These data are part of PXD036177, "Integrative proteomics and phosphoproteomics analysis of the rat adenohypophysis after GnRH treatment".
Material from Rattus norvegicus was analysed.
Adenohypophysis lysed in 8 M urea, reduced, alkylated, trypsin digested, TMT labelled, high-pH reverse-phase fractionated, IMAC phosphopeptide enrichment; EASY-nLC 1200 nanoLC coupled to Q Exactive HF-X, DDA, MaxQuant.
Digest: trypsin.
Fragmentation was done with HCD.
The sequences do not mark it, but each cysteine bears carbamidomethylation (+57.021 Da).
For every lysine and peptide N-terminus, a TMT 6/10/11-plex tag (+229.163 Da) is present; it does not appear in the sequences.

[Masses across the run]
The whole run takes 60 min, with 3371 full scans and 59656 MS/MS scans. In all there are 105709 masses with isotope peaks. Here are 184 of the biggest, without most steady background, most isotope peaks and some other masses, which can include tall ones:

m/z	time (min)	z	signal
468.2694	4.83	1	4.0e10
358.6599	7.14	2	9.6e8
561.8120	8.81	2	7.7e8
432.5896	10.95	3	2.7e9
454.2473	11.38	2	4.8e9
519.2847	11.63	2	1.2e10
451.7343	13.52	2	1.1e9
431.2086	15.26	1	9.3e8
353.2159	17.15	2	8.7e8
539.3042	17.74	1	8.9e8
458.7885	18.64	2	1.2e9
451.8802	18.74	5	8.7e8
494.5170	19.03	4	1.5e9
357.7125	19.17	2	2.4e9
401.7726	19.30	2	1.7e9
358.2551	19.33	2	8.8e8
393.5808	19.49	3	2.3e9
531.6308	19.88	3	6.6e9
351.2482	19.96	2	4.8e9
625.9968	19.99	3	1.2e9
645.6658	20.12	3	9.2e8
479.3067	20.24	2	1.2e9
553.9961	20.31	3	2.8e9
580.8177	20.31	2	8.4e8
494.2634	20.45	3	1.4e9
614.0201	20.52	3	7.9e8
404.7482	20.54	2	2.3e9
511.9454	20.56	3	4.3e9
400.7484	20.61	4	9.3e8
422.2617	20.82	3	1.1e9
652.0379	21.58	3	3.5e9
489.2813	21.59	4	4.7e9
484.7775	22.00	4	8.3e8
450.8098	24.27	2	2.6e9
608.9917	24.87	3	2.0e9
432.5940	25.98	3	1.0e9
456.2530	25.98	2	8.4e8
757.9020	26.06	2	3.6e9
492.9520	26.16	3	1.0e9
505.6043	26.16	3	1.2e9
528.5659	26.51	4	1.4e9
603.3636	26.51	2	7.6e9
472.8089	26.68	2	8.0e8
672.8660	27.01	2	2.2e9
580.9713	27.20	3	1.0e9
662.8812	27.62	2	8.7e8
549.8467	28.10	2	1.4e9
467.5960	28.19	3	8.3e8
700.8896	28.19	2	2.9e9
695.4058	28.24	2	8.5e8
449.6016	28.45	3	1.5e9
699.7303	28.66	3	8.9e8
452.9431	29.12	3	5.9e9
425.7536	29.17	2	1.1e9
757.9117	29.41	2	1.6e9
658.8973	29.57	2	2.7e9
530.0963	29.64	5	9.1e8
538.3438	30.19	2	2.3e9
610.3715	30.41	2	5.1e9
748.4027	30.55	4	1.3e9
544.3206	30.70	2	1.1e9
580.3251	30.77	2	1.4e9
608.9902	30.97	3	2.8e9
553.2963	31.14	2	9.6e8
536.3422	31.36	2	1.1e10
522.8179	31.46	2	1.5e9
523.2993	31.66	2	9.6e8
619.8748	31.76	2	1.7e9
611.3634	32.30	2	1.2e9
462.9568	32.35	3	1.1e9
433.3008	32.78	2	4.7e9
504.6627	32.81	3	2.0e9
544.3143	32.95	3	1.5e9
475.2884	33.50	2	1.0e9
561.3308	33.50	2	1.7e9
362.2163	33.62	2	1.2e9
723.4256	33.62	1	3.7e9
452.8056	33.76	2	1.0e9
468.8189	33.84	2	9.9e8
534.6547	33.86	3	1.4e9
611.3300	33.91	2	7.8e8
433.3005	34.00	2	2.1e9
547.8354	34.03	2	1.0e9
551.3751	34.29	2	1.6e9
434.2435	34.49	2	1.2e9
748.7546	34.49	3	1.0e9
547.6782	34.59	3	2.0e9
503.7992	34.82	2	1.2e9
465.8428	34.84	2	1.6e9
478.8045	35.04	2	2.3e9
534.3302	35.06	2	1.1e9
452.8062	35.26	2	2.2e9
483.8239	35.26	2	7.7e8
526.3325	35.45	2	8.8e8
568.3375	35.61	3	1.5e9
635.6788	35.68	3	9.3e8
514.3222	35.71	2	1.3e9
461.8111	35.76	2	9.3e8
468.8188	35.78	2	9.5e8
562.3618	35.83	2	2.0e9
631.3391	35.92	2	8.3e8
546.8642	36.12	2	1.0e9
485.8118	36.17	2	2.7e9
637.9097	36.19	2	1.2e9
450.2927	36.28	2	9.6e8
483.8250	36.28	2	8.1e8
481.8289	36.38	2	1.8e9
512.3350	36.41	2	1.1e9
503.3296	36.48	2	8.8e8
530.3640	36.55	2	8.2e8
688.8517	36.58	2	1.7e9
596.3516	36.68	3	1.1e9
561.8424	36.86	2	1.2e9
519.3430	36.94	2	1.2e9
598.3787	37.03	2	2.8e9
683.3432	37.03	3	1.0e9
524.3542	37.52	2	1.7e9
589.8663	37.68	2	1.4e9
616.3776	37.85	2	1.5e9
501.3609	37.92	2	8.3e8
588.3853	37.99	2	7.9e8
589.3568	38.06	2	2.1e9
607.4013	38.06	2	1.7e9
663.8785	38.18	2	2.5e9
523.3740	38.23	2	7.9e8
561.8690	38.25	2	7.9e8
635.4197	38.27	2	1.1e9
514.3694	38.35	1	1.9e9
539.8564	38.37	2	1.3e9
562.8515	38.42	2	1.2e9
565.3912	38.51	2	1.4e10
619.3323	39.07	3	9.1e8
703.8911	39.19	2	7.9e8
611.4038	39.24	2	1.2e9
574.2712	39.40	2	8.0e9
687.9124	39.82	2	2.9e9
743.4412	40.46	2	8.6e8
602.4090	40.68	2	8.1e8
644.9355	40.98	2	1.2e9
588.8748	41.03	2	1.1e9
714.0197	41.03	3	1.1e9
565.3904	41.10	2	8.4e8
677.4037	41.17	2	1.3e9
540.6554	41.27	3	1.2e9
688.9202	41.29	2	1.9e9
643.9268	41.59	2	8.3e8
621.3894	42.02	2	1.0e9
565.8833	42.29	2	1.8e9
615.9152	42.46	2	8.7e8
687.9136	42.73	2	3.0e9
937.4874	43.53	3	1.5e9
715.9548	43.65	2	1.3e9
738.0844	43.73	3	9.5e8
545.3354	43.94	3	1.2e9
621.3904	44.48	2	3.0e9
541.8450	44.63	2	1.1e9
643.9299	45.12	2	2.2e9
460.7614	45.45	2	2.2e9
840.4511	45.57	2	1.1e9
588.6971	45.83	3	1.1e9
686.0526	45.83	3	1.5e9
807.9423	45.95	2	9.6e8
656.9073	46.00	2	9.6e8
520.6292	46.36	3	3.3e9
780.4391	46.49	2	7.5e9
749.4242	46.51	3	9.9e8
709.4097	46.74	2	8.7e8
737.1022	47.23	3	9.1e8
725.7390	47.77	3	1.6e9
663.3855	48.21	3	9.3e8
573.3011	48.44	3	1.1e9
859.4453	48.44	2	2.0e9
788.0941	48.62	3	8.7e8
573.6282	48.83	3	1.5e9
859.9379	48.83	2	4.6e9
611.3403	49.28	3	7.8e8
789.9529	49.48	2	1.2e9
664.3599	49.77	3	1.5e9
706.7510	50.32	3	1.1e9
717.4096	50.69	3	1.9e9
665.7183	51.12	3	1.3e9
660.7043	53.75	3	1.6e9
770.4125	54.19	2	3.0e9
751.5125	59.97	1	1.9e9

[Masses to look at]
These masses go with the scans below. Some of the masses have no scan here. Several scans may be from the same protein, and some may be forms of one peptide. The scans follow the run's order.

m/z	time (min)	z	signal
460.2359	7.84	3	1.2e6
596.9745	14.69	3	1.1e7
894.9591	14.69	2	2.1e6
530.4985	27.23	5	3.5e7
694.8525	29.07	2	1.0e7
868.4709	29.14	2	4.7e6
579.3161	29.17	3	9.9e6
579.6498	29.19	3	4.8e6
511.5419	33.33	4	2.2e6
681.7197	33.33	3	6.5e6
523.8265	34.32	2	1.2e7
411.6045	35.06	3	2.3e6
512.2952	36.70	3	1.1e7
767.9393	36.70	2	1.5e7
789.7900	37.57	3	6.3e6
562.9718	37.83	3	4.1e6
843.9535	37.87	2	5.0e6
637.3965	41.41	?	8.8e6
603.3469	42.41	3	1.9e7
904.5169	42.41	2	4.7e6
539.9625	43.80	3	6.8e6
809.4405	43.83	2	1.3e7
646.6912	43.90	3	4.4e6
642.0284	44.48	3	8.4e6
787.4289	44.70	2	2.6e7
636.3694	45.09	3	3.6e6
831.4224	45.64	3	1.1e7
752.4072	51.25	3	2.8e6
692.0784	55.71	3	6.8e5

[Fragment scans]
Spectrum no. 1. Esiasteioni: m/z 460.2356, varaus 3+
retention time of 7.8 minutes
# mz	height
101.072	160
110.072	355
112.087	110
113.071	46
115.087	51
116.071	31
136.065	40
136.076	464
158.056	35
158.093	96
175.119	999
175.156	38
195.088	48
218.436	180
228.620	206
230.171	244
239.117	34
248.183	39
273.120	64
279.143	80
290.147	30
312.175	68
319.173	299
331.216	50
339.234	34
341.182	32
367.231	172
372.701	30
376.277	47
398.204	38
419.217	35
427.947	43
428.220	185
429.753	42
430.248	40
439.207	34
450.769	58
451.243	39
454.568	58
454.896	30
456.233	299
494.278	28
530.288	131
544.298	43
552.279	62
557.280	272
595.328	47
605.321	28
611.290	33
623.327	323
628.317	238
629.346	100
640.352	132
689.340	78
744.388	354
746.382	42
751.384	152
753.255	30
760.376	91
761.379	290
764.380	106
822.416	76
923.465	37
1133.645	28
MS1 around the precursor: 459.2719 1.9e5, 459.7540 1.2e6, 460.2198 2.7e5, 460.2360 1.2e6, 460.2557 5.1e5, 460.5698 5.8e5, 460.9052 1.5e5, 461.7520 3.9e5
Hits:
- TEYQATHGSR	99%
Explained peaks: 175.119 [y(1)]; 319.173 [y(3)]; 456.233 [y(4)]; 228.620 [y(4)(2+)]; 557.280 [y(5)]; 279.143 [y(5)(2+)]; 628.317 [y(6)]; 331.216 [b(1)]; 623.327 [b(3)]; 751.384 [b(4)]; 822.416 [b(5)]; 923.465 [b(6)]; 158.093 [y(1)-17]; 439.207 [y(4)-17]; 611.290 [y(6)-17]; 595.328 [a(3)]; 195.088 [internal HG]; 101.072 [imm. Q]; 110.072 [imm. H]; 112.087 [imm. R-17]; 136.076 [imm. Y]; 230.171 [intact tag]

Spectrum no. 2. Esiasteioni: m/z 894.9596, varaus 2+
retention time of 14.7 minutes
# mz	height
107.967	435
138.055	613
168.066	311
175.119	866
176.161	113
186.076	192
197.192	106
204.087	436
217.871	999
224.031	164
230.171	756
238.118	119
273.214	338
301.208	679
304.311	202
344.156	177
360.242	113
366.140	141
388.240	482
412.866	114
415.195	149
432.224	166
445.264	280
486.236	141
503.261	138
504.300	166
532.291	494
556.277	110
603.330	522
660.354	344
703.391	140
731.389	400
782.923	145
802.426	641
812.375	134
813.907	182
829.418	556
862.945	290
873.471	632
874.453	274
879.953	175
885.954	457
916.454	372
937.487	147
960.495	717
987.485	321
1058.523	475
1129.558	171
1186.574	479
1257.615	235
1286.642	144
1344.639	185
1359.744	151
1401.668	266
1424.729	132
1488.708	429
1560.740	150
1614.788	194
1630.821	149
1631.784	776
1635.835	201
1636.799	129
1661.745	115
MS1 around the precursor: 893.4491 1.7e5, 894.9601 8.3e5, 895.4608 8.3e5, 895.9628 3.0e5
Hits:
- ASGSAGAAASPSAAAAGER	99%
Explained peaks: 175.119 [y(1)]; 432.224 [y(4)]; 503.261 [y(5)]; 829.418 [y(9)]; 916.454 [y(10)]; 987.485 [y(11)]; 1058.523 [y(12)]; 1129.558 [y(13)]; 1186.574 [y(14)]; 1257.615 [y(15)]; 1344.639 [y(16)]; 1401.668 [y(17)]; 1488.708 [y(18)]; 301.208 [b(1)]; 388.240 [b(2)]; 445.264 [b(3)]; 532.291 [b(4)]; 603.330 [b(5)]; 660.354 [b(6)]; 731.389 [b(7)]; 802.426 [b(8)]; 873.471 [b(9)]; 960.495 [b(10)]; 1286.642 [b(14)]; 1614.788 [b(18)]; 344.156 [y(3)-17]; 415.195 [y(4)-17]; 486.236 [y(5)-17]; 556.277 [y(6)-18]; 812.375 [y(9)-17]; 273.214 [a(1)]; 360.242 [a(2)]; 504.300 [a(4)]; 703.391 [a(7)]; 885.954 [prec-18(2+)]; 230.171 [intact tag]

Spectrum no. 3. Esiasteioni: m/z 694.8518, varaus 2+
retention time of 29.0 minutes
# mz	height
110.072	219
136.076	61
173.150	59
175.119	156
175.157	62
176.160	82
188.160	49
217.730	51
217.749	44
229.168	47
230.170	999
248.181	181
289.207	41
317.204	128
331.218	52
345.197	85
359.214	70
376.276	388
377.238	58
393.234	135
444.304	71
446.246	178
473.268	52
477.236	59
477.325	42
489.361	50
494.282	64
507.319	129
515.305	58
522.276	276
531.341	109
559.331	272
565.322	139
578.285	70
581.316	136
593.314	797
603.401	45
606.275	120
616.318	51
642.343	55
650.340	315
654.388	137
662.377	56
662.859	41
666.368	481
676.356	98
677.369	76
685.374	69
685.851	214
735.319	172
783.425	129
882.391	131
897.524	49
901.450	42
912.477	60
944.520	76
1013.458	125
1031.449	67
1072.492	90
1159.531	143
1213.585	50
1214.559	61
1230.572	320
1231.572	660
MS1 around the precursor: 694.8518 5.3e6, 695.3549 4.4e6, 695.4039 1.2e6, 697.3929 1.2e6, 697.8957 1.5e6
Hits:
- SCEEFMK	99%
Explained peaks: 376.276 [y(1)]; 507.319 [y(2)]; 654.388 [y(3)]; 783.425 [y(4)]; 912.477 [y(5)]; 1072.492 [y(6)]; 317.204 [b(1)]; 477.236 [b(2)]; 606.275 [b(3)]; 735.319 [b(4)]; 882.391 [b(5)]; 289.207 [a(1)]; 578.285 [a(3)]; 685.851 [prec-18(2+)]; 230.170 [intact tag]

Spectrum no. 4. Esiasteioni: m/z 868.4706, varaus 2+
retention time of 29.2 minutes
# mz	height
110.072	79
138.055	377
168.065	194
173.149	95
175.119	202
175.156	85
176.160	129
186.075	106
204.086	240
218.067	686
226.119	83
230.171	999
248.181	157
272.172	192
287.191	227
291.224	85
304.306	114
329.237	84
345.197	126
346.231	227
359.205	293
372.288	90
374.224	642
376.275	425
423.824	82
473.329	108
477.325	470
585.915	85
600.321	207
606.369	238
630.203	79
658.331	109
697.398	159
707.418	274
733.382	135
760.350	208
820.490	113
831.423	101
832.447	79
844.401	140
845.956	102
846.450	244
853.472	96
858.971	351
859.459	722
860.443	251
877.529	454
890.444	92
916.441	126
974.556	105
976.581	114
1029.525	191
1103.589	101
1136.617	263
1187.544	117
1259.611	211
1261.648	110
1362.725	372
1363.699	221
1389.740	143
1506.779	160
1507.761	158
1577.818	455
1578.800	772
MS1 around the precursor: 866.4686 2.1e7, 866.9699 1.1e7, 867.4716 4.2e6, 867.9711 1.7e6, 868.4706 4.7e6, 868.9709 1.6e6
Hits:
- GSPECVGLTETK	99%
Explained peaks: 376.275 [y(1)]; 477.325 [y(2)]; 606.369 [y(3)]; 707.418 [y(4)]; 820.490 [y(5)]; 877.529 [y(6)]; 976.581 [y(7)]; 1136.617 [y(8)]; 1362.725 [y(10)]; 287.191 [b(1)]; 374.224 [b(2)]; 600.321 [b(4)]; 760.350 [b(5)]; 916.441 [b(7)]; 1029.525 [b(8)]; 1259.611 [b(10)]; 346.231 [a(2)]; 859.459 [prec-18(2+)]; 230.171 [intact tag]

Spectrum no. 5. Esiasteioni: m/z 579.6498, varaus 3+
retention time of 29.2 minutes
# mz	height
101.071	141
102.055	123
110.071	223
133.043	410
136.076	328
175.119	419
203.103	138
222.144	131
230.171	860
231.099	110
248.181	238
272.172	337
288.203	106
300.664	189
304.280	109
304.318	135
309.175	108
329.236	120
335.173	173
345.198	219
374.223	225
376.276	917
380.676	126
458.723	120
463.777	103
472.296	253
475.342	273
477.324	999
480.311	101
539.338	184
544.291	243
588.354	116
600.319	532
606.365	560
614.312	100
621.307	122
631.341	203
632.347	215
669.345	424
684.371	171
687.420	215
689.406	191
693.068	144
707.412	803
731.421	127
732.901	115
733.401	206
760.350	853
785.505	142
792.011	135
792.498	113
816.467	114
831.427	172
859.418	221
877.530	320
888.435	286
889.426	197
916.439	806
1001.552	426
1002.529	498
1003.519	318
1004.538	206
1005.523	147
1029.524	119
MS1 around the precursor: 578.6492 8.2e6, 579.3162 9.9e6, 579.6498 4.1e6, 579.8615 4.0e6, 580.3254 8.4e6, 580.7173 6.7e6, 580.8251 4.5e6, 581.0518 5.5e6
Hits:
- GSPECVGLTETK via the M+1 peak	99%
Explained peaks: 376.276 [y(1)]; 477.324 [y(2)]; 606.365 [y(3)]; 707.412 [y(4)]; 374.223 [b(2)]; 600.319 [b(4)]; 760.350 [b(5)]; 859.418 [b(6)]; 916.439 [b(7)]; 1029.524 [b(8)]; 588.354 [y(3)-18]; 689.406 [y(4)-18]; 831.427 [a(6)]; 102.055 [imm. E]; 133.043 [imm. C(cam)]; 230.171 [intact tag]

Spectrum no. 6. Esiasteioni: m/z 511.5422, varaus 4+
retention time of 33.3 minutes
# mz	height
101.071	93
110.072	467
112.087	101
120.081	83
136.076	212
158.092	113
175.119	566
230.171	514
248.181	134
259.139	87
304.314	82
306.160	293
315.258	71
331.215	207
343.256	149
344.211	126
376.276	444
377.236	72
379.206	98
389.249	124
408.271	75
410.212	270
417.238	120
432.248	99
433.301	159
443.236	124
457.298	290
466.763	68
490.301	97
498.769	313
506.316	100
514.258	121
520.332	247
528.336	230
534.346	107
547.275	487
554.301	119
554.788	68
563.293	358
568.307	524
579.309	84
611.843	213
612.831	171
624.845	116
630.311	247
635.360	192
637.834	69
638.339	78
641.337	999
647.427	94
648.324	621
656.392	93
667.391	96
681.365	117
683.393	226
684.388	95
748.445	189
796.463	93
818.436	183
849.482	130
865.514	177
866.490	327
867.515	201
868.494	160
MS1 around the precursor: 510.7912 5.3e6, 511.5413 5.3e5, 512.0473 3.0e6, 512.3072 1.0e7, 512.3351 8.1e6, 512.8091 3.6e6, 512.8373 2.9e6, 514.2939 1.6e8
Hits:
- NLAQLNDIHQQYK	99%
Explained peaks: 376.276 [y(1)]; 667.391 [y(3)]; 466.763 [y(5)(2+)]; 637.834 [y(8)(2+)]; 344.211 [b(1)]; 457.298 [b(2)]; 528.336 [b(3)]; 656.392 [b(4)]; 624.845 [b(9)(2+)]; 865.514 [b(6)-18]; 866.490 [b(6)-17]; 379.206 [internal IHQ]; 101.071 [imm. Q]; 110.072 [imm. H]; 136.076 [imm. Y]; 230.171 [intact tag]; 638.339 [y(8)(2+) M+1]

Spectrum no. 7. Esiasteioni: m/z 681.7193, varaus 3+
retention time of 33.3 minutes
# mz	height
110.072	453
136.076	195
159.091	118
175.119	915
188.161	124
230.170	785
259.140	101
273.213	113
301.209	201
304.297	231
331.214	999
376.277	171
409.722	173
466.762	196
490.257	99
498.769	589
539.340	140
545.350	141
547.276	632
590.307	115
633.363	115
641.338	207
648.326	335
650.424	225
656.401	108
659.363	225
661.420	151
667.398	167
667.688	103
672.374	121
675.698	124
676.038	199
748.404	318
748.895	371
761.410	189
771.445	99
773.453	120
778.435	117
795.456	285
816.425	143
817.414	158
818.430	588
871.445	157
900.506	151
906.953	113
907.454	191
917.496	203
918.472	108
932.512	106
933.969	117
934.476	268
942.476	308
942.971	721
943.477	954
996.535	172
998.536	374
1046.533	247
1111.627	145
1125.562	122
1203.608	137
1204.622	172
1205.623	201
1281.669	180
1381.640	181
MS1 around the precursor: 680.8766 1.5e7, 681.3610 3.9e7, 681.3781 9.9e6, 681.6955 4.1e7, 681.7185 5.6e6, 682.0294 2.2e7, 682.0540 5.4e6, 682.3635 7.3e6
Same neutral mass as scan 6, at another charge and at about the same time. Shared peaks include scan 6's b(4), y(1), y(3) and y(5)(2+).
Hits:
- NLAQLNDIHQQYK	99%
Explained peaks: 376.277 [y(1)]; 539.340 [y(2)]; 667.398 [y(3)]; 795.456 [y(4)]; 932.512 [y(5)]; 466.762 [y(5)(2+)]; 656.401 [b(4)]; 998.536 [b(7)]; 1111.627 [b(8)]; 778.435 [y(4)-17]; 676.038 [prec-17(3+)]; 110.072 [imm. H]; 136.076 [imm. Y]; 230.170 [intact tag]
Probably mixed in: AMDTLGVEYGDKER [z=3] - 175.119 [y(1)]; 547.276 [b(3)]; 648.326 [b(4)]; 661.420 [y(3)]; 761.410 [b(5)]; 818.430 [b(6)]; 917.496 [b(7)]; 996.535 [y(6)]; 1281.669 [y(9)]

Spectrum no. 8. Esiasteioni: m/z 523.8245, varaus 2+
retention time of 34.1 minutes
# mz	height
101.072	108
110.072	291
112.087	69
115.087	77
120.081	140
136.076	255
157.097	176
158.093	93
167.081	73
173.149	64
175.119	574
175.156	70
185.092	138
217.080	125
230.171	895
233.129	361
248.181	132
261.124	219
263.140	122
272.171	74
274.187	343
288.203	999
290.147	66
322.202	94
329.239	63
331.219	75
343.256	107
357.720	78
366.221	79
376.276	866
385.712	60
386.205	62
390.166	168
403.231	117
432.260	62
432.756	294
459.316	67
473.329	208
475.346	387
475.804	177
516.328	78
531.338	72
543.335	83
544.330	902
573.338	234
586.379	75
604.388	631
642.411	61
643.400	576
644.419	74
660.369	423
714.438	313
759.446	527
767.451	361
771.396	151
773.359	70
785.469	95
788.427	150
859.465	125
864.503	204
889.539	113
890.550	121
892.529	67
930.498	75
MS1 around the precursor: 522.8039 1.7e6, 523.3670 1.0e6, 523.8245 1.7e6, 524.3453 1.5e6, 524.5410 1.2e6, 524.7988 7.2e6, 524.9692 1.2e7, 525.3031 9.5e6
Hits:
- TTVLDLR	98%
Explained peaks: 175.119 [y(1)]; 288.203 [y(2)]; 403.231 [y(3)]; 331.219 [b(1)]; 531.338 [b(3)]; 644.419 [b(4)]; 759.446 [b(5)]; 158.093 [y(1)-17]; 386.205 [y(3)-17]; 112.087 [imm. R-17]; 230.171 [intact tag]

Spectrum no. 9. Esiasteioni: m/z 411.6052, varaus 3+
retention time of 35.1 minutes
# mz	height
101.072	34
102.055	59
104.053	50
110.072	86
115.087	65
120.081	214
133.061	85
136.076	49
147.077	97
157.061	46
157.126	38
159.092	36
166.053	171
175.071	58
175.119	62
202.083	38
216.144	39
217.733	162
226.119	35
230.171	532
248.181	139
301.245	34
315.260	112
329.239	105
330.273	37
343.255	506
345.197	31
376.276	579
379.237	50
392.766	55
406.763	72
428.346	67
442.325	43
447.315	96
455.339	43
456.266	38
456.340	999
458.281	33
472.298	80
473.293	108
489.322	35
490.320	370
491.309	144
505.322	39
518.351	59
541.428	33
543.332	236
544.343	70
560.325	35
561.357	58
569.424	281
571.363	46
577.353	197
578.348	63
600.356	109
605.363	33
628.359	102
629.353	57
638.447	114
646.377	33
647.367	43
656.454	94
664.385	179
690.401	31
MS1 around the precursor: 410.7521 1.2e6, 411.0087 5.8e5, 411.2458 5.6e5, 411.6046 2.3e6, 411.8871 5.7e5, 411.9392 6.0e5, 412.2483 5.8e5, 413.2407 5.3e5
Hits:
- LIISSNK	90%
- LILSSNK	10%
Explained peaks under the best match: 376.276 [y(1)]; 490.320 [y(2)]; 577.353 [y(3)]; 664.385 [y(4)]; 343.255 [b(1)]; 456.340 [b(2)]; 569.424 [b(3)]; 656.454 [b(4)]; 473.293 [y(2)-17]; 560.325 [y(3)-17]; 646.377 [y(4)-18]; 638.447 [b(4)-18]; 315.260 [a(1)]; 428.346 [a(2)]; 541.428 [a(3)]; 147.077 [internal SS-28]; 157.061 [internal SS-18]; 175.071 [internal SS]; 202.083 [internal SN]; 230.171 [intact tag]

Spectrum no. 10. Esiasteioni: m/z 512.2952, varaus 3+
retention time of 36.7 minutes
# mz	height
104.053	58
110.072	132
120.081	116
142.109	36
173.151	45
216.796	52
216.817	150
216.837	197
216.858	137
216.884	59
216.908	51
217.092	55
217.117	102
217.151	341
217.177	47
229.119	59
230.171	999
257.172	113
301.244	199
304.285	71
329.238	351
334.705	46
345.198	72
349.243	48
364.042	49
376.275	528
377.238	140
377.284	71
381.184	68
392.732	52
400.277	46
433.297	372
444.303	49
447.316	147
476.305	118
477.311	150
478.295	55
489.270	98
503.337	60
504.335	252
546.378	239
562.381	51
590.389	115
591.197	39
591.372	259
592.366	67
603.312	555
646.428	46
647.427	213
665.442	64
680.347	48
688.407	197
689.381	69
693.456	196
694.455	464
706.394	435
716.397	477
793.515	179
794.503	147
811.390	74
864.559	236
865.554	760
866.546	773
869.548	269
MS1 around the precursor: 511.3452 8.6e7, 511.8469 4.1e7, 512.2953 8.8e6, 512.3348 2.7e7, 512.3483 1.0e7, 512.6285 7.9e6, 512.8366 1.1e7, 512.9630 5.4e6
Hits:
- VCNLIDSGAK	99%
Explained peaks: 376.275 [y(1)]; 447.316 [y(2)]; 504.335 [y(3)]; 591.372 [y(4)]; 706.394 [y(5)]; 329.238 [b(1)]; 489.270 [b(2)]; 603.312 [b(3)]; 716.397 [b(4)]; 301.244 [a(1)]; 688.407 [a(4)]; 230.171 [intact tag]

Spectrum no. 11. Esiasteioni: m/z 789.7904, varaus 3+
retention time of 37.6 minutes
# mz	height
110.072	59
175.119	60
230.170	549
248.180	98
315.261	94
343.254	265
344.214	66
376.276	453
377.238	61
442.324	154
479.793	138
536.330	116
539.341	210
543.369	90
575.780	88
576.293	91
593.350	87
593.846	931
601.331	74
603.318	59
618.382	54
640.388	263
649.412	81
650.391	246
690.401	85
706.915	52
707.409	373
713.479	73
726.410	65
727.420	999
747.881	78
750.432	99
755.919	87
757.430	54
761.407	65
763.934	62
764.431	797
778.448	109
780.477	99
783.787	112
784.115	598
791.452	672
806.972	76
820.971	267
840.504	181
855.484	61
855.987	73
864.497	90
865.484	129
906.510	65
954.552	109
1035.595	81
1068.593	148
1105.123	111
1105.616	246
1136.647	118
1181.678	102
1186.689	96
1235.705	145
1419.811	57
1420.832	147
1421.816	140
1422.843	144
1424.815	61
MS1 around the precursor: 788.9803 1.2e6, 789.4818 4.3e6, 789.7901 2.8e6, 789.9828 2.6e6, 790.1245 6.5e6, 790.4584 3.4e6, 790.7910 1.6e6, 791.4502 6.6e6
Hits:
- NKQELDINNISTYK	99%
Explained peaks: 376.276 [y(1)]; 539.341 [y(2)]; 640.388 [y(3)]; 727.420 [y(4)]; 840.504 [y(5)]; 954.552 [y(6)]; 1068.593 [y(7)]; 1181.678 [y(8)]; 344.214 [b(1)]; 479.793 [b(4)(2+)]; 536.330 [b(5)(2+)]; 1186.689 [b(6)]; 593.846 [b(6)(2+)]; 650.391 [b(7)(2+)]; 707.409 [b(8)(2+)]; 764.431 [b(9)(2+)]; 820.971 [b(10)(2+)]; 864.497 [b(11)(2+)]; 761.407 [y(11)-17(2+)]; 755.919 [b(9)-17(2+)]; 855.484 [b(11)-18(2+)]; 855.987 [b(11)-17(2+)]; 906.510 [b(12)-17(2+)]; 783.787 [prec-18(3+)]; 784.115 [prec-17(3+)]; 230.170 [intact tag]

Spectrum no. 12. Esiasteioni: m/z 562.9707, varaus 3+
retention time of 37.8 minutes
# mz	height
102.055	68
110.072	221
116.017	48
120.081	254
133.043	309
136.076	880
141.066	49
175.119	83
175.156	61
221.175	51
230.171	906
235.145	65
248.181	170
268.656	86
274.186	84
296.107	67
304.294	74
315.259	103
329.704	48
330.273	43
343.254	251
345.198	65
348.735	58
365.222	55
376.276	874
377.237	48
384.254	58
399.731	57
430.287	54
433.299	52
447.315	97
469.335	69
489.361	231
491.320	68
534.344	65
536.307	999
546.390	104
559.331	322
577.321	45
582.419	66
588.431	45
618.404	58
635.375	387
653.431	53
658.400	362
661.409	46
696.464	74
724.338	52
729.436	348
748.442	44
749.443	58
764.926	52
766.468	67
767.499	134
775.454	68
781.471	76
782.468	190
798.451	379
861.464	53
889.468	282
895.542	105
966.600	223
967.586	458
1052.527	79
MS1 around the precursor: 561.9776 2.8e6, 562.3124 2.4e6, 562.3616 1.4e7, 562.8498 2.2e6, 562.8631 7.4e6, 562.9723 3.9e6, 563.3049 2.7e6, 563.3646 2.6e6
Hits:
- TVEVACYVCK	99%
Explained peaks: 376.276 [y(1)]; 536.307 [y(2)]; 268.656 [y(2)(2+)]; 635.375 [y(3)]; 798.451 [y(4)]; 430.287 [b(2)]; 559.331 [b(3)]; 658.400 [b(4)]; 729.436 [b(5)]; 889.468 [b(6)]; 1052.527 [b(7)]; 102.055 [imm. E]; 133.043 [imm. C(cam)]; 136.076 [imm. Y]; 230.171 [intact tag]

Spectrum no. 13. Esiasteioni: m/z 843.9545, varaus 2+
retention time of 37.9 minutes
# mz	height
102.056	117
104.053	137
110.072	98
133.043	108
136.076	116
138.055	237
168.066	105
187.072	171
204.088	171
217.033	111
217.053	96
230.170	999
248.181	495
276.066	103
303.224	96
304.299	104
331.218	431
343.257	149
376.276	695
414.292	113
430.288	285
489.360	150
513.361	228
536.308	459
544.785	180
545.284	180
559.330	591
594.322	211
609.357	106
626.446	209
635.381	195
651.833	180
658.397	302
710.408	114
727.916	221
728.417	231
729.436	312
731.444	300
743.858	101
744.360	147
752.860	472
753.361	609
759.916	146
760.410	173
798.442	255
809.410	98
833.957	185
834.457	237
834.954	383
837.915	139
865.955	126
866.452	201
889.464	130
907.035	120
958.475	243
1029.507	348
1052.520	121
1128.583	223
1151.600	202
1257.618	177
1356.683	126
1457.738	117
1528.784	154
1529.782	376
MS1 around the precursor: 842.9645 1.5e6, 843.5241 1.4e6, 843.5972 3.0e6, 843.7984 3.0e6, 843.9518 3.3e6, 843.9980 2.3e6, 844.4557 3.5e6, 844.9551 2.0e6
The same neutral mass as scan 12, at another charge and at about the same time. Recurring here: that scan's b(4), b(5), b(6), b(7), y(1), y(2), y(3) and y(4).
Hits:
- TVEVACYVCK	99%
Explained peaks: 376.276 [y(1)]; 536.308 [y(2)]; 635.381 [y(3)]; 798.442 [y(4)]; 958.475 [y(5)]; 1029.507 [y(6)]; 1128.583 [y(7)]; 1257.618 [y(8)]; 1356.683 [y(9)]; 331.218 [b(1)]; 430.288 [b(2)]; 559.330 [b(3)]; 658.397 [b(4)]; 729.436 [b(5)]; 889.464 [b(6)]; 1052.520 [b(7)]; 1151.600 [b(8)]; 303.224 [a(1)]; 834.954 [prec-18(2+)]; 102.056 [imm. E]; 133.043 [imm. C(cam)]; 136.076 [imm. Y]; 230.170 [intact tag]

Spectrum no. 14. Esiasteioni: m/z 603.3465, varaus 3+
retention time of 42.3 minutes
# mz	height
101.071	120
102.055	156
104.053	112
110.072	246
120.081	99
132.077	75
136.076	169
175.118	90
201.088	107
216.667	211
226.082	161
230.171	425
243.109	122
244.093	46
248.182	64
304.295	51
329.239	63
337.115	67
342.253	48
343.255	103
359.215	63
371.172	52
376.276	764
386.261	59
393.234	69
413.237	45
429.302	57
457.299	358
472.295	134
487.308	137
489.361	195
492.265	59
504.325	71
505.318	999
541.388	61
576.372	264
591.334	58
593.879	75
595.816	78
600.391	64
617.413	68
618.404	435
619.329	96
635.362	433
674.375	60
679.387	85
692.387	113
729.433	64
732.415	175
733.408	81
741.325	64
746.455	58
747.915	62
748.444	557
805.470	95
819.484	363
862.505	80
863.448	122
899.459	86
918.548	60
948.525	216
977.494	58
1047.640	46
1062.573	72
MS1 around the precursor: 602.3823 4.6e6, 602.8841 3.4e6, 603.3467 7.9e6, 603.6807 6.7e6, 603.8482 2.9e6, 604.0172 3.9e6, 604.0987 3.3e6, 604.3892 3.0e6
Hits:
- ELYLAENQIEK	99%
Explained peaks: 376.276 [y(1)]; 505.318 [y(2)]; 618.404 [y(3)]; 746.455 [y(4)]; 359.215 [b(1)]; 472.295 [b(2)]; 635.362 [b(3)]; 748.444 [b(4)]; 819.484 [b(5)]; 948.525 [b(6)]; 1062.573 [b(7)]; 487.308 [y(2)-18]; 600.391 [y(3)-18]; 729.433 [y(4)-17]; 201.088 [internal AE]; 226.082 [internal EN-18]; 243.109 [internal NQ]; 244.093 [internal EN]; 101.071 [imm. Q]; 102.055 [imm. E]; 136.076 [imm. Y]; 230.171 [intact tag]
Probably mixed in: FDVTLLHTKPEVAAQER [z=4] - 175.118 [y(1)]; 492.265 [b(2)]; 591.334 [b(3)]; 692.387 [b(4)]; 805.470 [b(5)]; 899.459 [y(8)]; 918.548 [b(6)]

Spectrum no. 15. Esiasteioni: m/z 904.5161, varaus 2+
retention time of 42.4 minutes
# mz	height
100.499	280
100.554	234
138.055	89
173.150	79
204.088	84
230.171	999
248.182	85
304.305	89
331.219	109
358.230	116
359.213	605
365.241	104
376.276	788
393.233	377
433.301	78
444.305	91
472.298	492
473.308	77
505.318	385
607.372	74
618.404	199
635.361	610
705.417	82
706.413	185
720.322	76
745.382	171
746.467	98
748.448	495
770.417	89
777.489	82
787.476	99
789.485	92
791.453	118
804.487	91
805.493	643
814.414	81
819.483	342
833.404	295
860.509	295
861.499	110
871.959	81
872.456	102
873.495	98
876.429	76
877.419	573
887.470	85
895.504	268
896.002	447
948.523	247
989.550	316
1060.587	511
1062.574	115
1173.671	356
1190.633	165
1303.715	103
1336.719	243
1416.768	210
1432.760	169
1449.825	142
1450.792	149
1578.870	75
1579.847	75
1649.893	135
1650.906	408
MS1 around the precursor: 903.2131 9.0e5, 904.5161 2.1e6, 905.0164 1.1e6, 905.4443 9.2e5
The same neutral mass as scan 14, in a different charge state and at about the same time. The peaks in common include scan 14's b(4), b(5), b(6), b(7), y(1), y(2), y(3) and y(4).
Hits:
- ELYLAENQIEK	99%
Explained peaks: 376.276 [y(1)]; 505.318 [y(2)]; 618.404 [y(3)]; 746.467 [y(4)]; 860.509 [y(5)]; 989.550 [y(6)]; 1060.587 [y(7)]; 1173.671 [y(8)]; 1336.719 [y(9)]; 1449.825 [y(10)]; 359.213 [b(1)]; 472.298 [b(2)]; 635.361 [b(3)]; 748.448 [b(4)]; 819.483 [b(5)]; 948.523 [b(6)]; 1062.574 [b(7)]; 1190.633 [b(8)]; 1303.715 [b(9)]; 1432.760 [b(10)]; 331.219 [a(1)]; 444.305 [a(2)]; 607.372 [a(3)]; 895.504 [prec-18(2+)]; 896.002 [prec-17(2+)]; 230.171 [intact tag]

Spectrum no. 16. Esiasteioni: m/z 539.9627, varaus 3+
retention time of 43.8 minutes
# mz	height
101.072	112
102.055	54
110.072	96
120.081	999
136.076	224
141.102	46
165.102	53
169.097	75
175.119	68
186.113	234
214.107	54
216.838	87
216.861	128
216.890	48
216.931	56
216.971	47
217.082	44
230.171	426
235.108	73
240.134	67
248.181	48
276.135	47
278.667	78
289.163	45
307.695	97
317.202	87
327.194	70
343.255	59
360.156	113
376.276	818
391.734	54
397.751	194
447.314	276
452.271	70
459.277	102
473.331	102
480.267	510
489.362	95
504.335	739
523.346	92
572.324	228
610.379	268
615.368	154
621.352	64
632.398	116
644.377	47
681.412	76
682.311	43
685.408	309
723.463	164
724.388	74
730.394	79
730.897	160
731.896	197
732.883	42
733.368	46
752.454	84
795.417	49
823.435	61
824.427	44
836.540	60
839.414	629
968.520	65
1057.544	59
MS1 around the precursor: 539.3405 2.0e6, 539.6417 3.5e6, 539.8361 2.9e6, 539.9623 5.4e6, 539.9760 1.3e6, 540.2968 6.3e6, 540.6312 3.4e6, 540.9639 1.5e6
Hits:
- SYPFDFQGAK	99%
Explained peaks: 376.276 [y(1)]; 447.314 [y(2)]; 504.335 [y(3)]; 632.398 [y(4)]; 317.202 [b(1)]; 480.267 [b(2)]; 724.388 [b(4)]; 839.414 [b(5)]; 615.368 [y(4)-17]; 452.271 [a(2)]; 276.135 [internal FQ]; 360.156 [internal PFD]; 101.072 [imm. Q]; 120.081 [imm. F]; 136.076 [imm. Y]; 230.171 [intact tag]

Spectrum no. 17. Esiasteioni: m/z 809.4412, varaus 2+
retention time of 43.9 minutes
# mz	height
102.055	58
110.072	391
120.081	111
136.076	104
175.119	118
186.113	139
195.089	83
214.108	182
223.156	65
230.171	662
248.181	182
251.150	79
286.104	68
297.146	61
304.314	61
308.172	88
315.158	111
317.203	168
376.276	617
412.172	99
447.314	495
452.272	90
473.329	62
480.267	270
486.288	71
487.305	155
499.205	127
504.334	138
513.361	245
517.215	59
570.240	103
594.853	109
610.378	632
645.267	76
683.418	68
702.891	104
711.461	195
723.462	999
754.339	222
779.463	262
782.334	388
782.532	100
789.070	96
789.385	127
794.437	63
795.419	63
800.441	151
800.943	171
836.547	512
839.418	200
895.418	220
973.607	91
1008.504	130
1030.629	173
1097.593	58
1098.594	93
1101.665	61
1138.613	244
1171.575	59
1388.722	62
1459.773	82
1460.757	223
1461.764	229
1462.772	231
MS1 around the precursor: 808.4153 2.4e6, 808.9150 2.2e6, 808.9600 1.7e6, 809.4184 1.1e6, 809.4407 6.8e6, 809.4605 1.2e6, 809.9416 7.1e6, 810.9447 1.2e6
Same neutral mass as scan 16, in a different charge state and at about the same time. Recurring here: that scan's b(1), b(2), b(5), y(1), y(2) and y(3).
Hits:
- SYPFDFQGAK	99%
Explained peaks: 376.276 [y(1)]; 447.314 [y(2)]; 504.334 [y(3)]; 779.463 [y(5)]; 1138.613 [y(8)]; 317.203 [b(1)]; 480.267 [b(2)]; 839.418 [b(5)]; 1171.575 [b(8)]; 487.305 [y(3)-17]; 452.272 [a(2)]; 800.441 [prec-18(2+)]; 120.081 [imm. F]; 136.076 [imm. Y]; 230.171 [intact tag]; 800.943 [prec-18(2+) M+1]

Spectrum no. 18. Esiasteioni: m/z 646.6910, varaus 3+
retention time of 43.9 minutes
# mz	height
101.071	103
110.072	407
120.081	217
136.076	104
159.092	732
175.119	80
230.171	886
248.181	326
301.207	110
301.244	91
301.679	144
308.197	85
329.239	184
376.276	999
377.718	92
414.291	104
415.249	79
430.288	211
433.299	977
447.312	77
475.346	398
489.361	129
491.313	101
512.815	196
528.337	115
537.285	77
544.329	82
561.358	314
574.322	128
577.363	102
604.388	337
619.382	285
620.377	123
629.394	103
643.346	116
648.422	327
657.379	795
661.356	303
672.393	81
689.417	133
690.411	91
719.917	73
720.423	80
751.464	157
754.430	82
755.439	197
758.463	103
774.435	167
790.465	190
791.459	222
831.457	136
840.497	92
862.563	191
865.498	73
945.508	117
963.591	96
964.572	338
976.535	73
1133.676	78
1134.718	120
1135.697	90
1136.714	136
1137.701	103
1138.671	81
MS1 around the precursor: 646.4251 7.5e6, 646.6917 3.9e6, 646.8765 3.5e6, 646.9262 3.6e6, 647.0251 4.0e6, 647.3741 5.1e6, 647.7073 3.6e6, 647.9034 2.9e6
Hits:
- ACISIGNQNFEVK	99%
Explained peaks: 376.276 [y(1)]; 475.346 [y(2)]; 604.388 [y(3)]; 865.498 [y(5)]; 301.207 [b(1)]; 574.322 [b(3)]; 661.356 [b(4)]; 774.435 [b(5)]; 831.457 [b(6)]; 945.508 [b(7)]; 976.535 [y(6)-17]; 643.346 [b(4)-18]; 101.071 [imm. Q]; 120.081 [imm. F]; 230.171 [intact tag]
Probably mixed in: GQLEPPLWTQQGK [z=3] - 415.249 [b(2)]; 433.299 [y(2)]; 528.337 [b(3)]; 561.358 [y(3)]; 657.379 [b(4)]; 689.417 [y(4)]; 754.430 [b(5)]; 790.465 [y(5)]; 964.572 [b(7)]

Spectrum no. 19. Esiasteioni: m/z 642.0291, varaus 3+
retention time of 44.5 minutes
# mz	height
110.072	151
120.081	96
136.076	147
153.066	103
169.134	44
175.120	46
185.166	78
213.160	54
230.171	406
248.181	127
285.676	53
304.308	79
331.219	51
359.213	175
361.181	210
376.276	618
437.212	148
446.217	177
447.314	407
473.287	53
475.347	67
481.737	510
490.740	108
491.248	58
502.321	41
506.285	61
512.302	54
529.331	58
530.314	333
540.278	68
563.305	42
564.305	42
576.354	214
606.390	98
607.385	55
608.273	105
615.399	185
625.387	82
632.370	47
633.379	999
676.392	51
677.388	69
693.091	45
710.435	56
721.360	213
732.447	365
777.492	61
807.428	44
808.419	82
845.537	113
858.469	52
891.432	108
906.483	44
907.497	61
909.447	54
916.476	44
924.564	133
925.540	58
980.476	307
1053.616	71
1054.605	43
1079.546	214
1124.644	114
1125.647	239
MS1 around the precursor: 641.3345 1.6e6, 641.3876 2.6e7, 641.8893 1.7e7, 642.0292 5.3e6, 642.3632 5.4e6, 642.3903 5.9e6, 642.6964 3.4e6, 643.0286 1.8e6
Hits:
- CM(ox)ALSTAVLVGEAK	99%
Explained peaks: 376.276 [y(1)]; 447.314 [y(2)]; 576.354 [y(3)]; 633.379 [y(4)]; 732.447 [y(5)]; 845.537 [y(6)]; 608.273 [b(3)]; 721.360 [b(4)]; 909.447 [b(6)]; 980.476 [b(7)]; 1079.546 [b(8)]; 891.432 [b(6)-18]; 916.476 [b(7)-64]; 185.166 [internal VL-28]; 213.160 [internal VL]; 230.171 [intact tag]

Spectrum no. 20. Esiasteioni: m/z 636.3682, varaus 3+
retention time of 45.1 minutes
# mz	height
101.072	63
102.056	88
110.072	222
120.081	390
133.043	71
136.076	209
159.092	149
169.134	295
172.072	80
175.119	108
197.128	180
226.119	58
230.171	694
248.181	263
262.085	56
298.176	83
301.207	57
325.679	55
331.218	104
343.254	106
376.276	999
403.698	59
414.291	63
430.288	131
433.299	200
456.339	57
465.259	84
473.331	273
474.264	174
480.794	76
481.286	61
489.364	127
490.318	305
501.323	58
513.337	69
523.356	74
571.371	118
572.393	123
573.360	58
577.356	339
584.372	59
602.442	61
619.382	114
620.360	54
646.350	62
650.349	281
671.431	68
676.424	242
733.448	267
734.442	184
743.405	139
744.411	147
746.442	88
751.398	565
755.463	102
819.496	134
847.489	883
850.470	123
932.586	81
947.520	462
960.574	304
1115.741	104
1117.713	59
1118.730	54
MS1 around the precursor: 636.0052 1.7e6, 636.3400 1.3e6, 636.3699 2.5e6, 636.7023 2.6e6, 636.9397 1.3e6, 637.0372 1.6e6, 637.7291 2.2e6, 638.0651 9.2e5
Hits:
- TVFVGNLPVTCNK	99%
Explained peaks: 376.276 [y(1)]; 490.318 [y(2)]; 650.349 [y(3)]; 325.679 [y(3)(2+)]; 751.398 [y(4)]; 850.470 [y(5)]; 947.520 [y(6)]; 474.264 [y(6)(2+)]; 331.218 [b(1)]; 430.288 [b(2)]; 577.356 [b(3)]; 676.424 [b(4)]; 733.448 [b(5)]; 847.489 [b(6)]; 960.574 [b(7)]; 465.259 [y(6)-18(2+)]; 819.496 [a(6)]; 169.134 [internal PV-28]; 172.072 [internal GN]; 197.128 [internal PV]; 262.085 [internal TC]; 298.176 [internal PVT]; 120.081 [imm. F]; 133.043 [imm. C(cam)]; 230.171 [intact tag]

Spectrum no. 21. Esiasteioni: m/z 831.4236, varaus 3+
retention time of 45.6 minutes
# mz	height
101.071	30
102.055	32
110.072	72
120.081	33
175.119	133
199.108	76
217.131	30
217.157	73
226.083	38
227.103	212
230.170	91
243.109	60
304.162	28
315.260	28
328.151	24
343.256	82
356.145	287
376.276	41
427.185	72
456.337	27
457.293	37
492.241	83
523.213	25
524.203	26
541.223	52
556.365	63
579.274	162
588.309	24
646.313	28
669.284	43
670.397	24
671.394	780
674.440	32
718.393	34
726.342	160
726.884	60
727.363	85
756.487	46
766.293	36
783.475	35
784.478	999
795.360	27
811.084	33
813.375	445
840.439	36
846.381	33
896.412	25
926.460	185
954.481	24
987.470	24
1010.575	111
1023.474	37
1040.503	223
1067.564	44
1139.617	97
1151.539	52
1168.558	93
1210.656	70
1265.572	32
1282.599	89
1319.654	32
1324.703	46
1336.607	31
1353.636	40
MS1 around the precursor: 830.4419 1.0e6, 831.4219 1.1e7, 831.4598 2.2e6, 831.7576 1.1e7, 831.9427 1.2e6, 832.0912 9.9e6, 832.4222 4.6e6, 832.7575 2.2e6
Hits:
- INVDIPEEANQNLSFSSTER	99%
Explained peaks: 175.119 [y(1)]; 304.162 [y(2)]; 492.241 [y(4)]; 579.274 [y(5)]; 726.342 [y(6)]; 813.375 [y(7)]; 926.460 [y(8)]; 1040.503 [y(9)]; 1168.558 [y(10)]; 1282.599 [y(11)]; 1353.636 [y(12)]; 343.256 [b(1)]; 457.293 [b(2)]; 556.365 [b(3)]; 671.394 [b(4)]; 784.478 [b(5)]; 1010.575 [b(7)]; 1139.617 [b(8)]; 1210.656 [b(9)]; 1324.703 [b(10)]; 795.360 [y(7)-18]; 1023.474 [y(9)-17]; 1151.539 [y(10)-17]; 1265.572 [y(11)-17]; 1336.607 [y(12)-17]; 846.381 [y(15)-17(2+)]; 315.260 [a(1)]; 756.487 [a(5)]; 199.108 [internal PE-28]; 227.103 [internal PE]; 243.109 [internal NQ]; 356.145 [internal PEE]; 427.185 [internal PEEA]; 541.223 [internal PEEAN]; 669.284 [internal PEEANQ]; 101.071 [imm. Q]; 102.055 [imm. E]; 120.081 [imm. F]; 230.170 [intact tag]

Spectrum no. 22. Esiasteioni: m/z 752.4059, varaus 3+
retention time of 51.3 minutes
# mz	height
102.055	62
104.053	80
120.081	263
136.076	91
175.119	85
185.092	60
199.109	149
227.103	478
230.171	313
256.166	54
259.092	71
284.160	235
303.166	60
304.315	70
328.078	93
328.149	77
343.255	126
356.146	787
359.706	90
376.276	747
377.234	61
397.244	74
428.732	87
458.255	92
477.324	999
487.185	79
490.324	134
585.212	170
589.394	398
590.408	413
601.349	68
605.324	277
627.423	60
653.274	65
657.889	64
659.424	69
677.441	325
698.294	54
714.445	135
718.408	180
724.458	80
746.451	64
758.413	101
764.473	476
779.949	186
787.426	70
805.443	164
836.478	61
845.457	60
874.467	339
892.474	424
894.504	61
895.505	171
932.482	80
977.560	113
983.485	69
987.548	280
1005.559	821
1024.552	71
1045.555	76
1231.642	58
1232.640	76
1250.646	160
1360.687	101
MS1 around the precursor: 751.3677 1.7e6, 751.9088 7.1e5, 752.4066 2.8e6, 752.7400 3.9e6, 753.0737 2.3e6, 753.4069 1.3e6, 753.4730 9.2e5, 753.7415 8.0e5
Hits:
- NNFLSSLPEEMSSLTK	99%
Explained peaks: 376.276 [y(1)]; 477.324 [y(2)]; 590.408 [y(3)]; 677.441 [y(4)]; 764.473 [y(5)]; 895.505 [y(6)]; 1024.552 [y(7)]; 1250.646 [y(9)]; 458.255 [b(2)]; 605.324 [b(3)]; 718.408 [b(4)]; 805.443 [b(5)]; 892.474 [b(6)]; 1005.559 [b(7)]; 1231.642 [b(9)]; 1360.687 [b(10)]; 659.424 [y(4)-18]; 746.451 [y(5)-18]; 1232.640 [y(9)-18]; 787.426 [b(5)-18]; 874.467 [b(6)-18]; 987.548 [b(7)-18]; 977.560 [a(7)]; 199.109 [internal PE-28]; 227.103 [internal PE]; 259.092 [internal EE]; 356.146 [internal PEE]; 487.185 [internal PEEM]; 102.055 [imm. E]; 104.053 [imm. M]; 120.081 [imm. F]; 230.171 [intact tag]

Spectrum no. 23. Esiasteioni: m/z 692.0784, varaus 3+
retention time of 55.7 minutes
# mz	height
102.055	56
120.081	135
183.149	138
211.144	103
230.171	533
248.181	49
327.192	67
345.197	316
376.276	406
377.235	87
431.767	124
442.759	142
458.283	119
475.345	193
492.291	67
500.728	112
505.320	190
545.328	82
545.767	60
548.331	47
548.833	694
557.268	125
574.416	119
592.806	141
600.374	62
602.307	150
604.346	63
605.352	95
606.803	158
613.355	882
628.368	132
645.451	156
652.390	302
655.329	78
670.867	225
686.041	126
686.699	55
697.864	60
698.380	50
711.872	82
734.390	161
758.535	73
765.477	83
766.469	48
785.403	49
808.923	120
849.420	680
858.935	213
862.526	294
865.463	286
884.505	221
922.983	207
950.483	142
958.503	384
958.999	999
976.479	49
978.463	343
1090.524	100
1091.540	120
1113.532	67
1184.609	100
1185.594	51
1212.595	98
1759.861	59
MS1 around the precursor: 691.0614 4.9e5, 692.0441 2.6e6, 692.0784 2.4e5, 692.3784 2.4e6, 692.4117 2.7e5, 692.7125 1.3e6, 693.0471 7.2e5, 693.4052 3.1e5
Hits: no peptide assigned

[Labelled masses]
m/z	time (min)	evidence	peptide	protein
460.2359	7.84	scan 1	TEYQATHGSR	Epb41l4b
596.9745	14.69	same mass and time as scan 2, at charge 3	ASGSAGAAASPSAAAAGER	Stim2
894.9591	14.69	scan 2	ASGSAGAAASPSAAAAGER	Stim2
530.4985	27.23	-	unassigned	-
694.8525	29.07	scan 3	SCEEFMK	Calb1
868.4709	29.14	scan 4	GSPECVGLTETK	Stim2
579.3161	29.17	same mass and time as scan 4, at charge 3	GSPECVGLTETK	Stim2
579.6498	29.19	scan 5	GSPECVGLTETK via the M+1 peak	Stim2
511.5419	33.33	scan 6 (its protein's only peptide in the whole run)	NLAQLNDIHQQYK	Ccdc134 (rests on one peptide)
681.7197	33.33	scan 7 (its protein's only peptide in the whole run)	NLAQLNDIHQQYK	Ccdc134 (rests on one peptide)
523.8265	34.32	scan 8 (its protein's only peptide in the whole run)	TTVLDLR	Stambpl1 (rests on one peptide)
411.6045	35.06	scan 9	LIISSNK	Lrrc40 (or a close relative)
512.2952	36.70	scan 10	VCNLIDSGAK	Aldh6a1
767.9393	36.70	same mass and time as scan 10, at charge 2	VCNLIDSGAK	Aldh6a1
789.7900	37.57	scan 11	NKQELDINNISTYK	Calb1
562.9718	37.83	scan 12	TVEVACYVCK	Map2k4
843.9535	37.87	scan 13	TVEVACYVCK	Map2k4
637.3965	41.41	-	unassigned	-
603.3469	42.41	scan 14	ELYLAENQIEK	Lrrc40
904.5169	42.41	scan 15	ELYLAENQIEK	Lrrc40
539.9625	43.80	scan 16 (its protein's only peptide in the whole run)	SYPFDFQGAK	Entpd1 (rests on one peptide)
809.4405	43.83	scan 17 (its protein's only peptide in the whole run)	SYPFDFQGAK	Entpd1 (rests on one peptide)
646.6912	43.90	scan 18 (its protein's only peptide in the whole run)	ACISIGNQNFEVK	Map2k6 (rests on one peptide)
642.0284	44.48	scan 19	CM(ox)ALSTAVLVGEAK	Aldh6a1
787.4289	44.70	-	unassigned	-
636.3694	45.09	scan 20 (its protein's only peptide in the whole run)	TVFVGNLPVTCNK	Rbm34 (rests on one peptide)
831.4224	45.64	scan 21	INVDIPEEANQNLSFSSTER	Lrrc40
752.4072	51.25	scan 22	NNFLSSLPEEMSSLTK	Lrrc40
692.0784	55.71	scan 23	unassigned	-

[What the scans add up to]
- Scans 2, 4 and 5: 2 peptides of Stromal interaction molecule 2 (Stim2, A0A8I6A6S4). These scans cover residues 93-111 and 720-731 of its 817 residues.
- Scans 3 and 11: 2 peptides of Calbindin (Calb1, P07171). These scans cover residues 99-105 and 222-235 of its 261 residues.
- Scans 9, 14, 15, 21 and 22: 4 peptides of Leucine rich repeat containing 40 (Lrrc40, A0A8I6GL58). These scans cover residues 58-77, 87-93, 269-279 and 481-496 of its 602 residues. 1 of the peptides could also come from a close relative.
- Scans 10 and 19: 2 peptides of Methylmalonate-semialdehyde/malonate-semialdehyde dehydrogenase [acylating], mitochondrial (Aldh6a1, Q02253). These scans cover residues 317-330 and 367-376 of its 535 residues.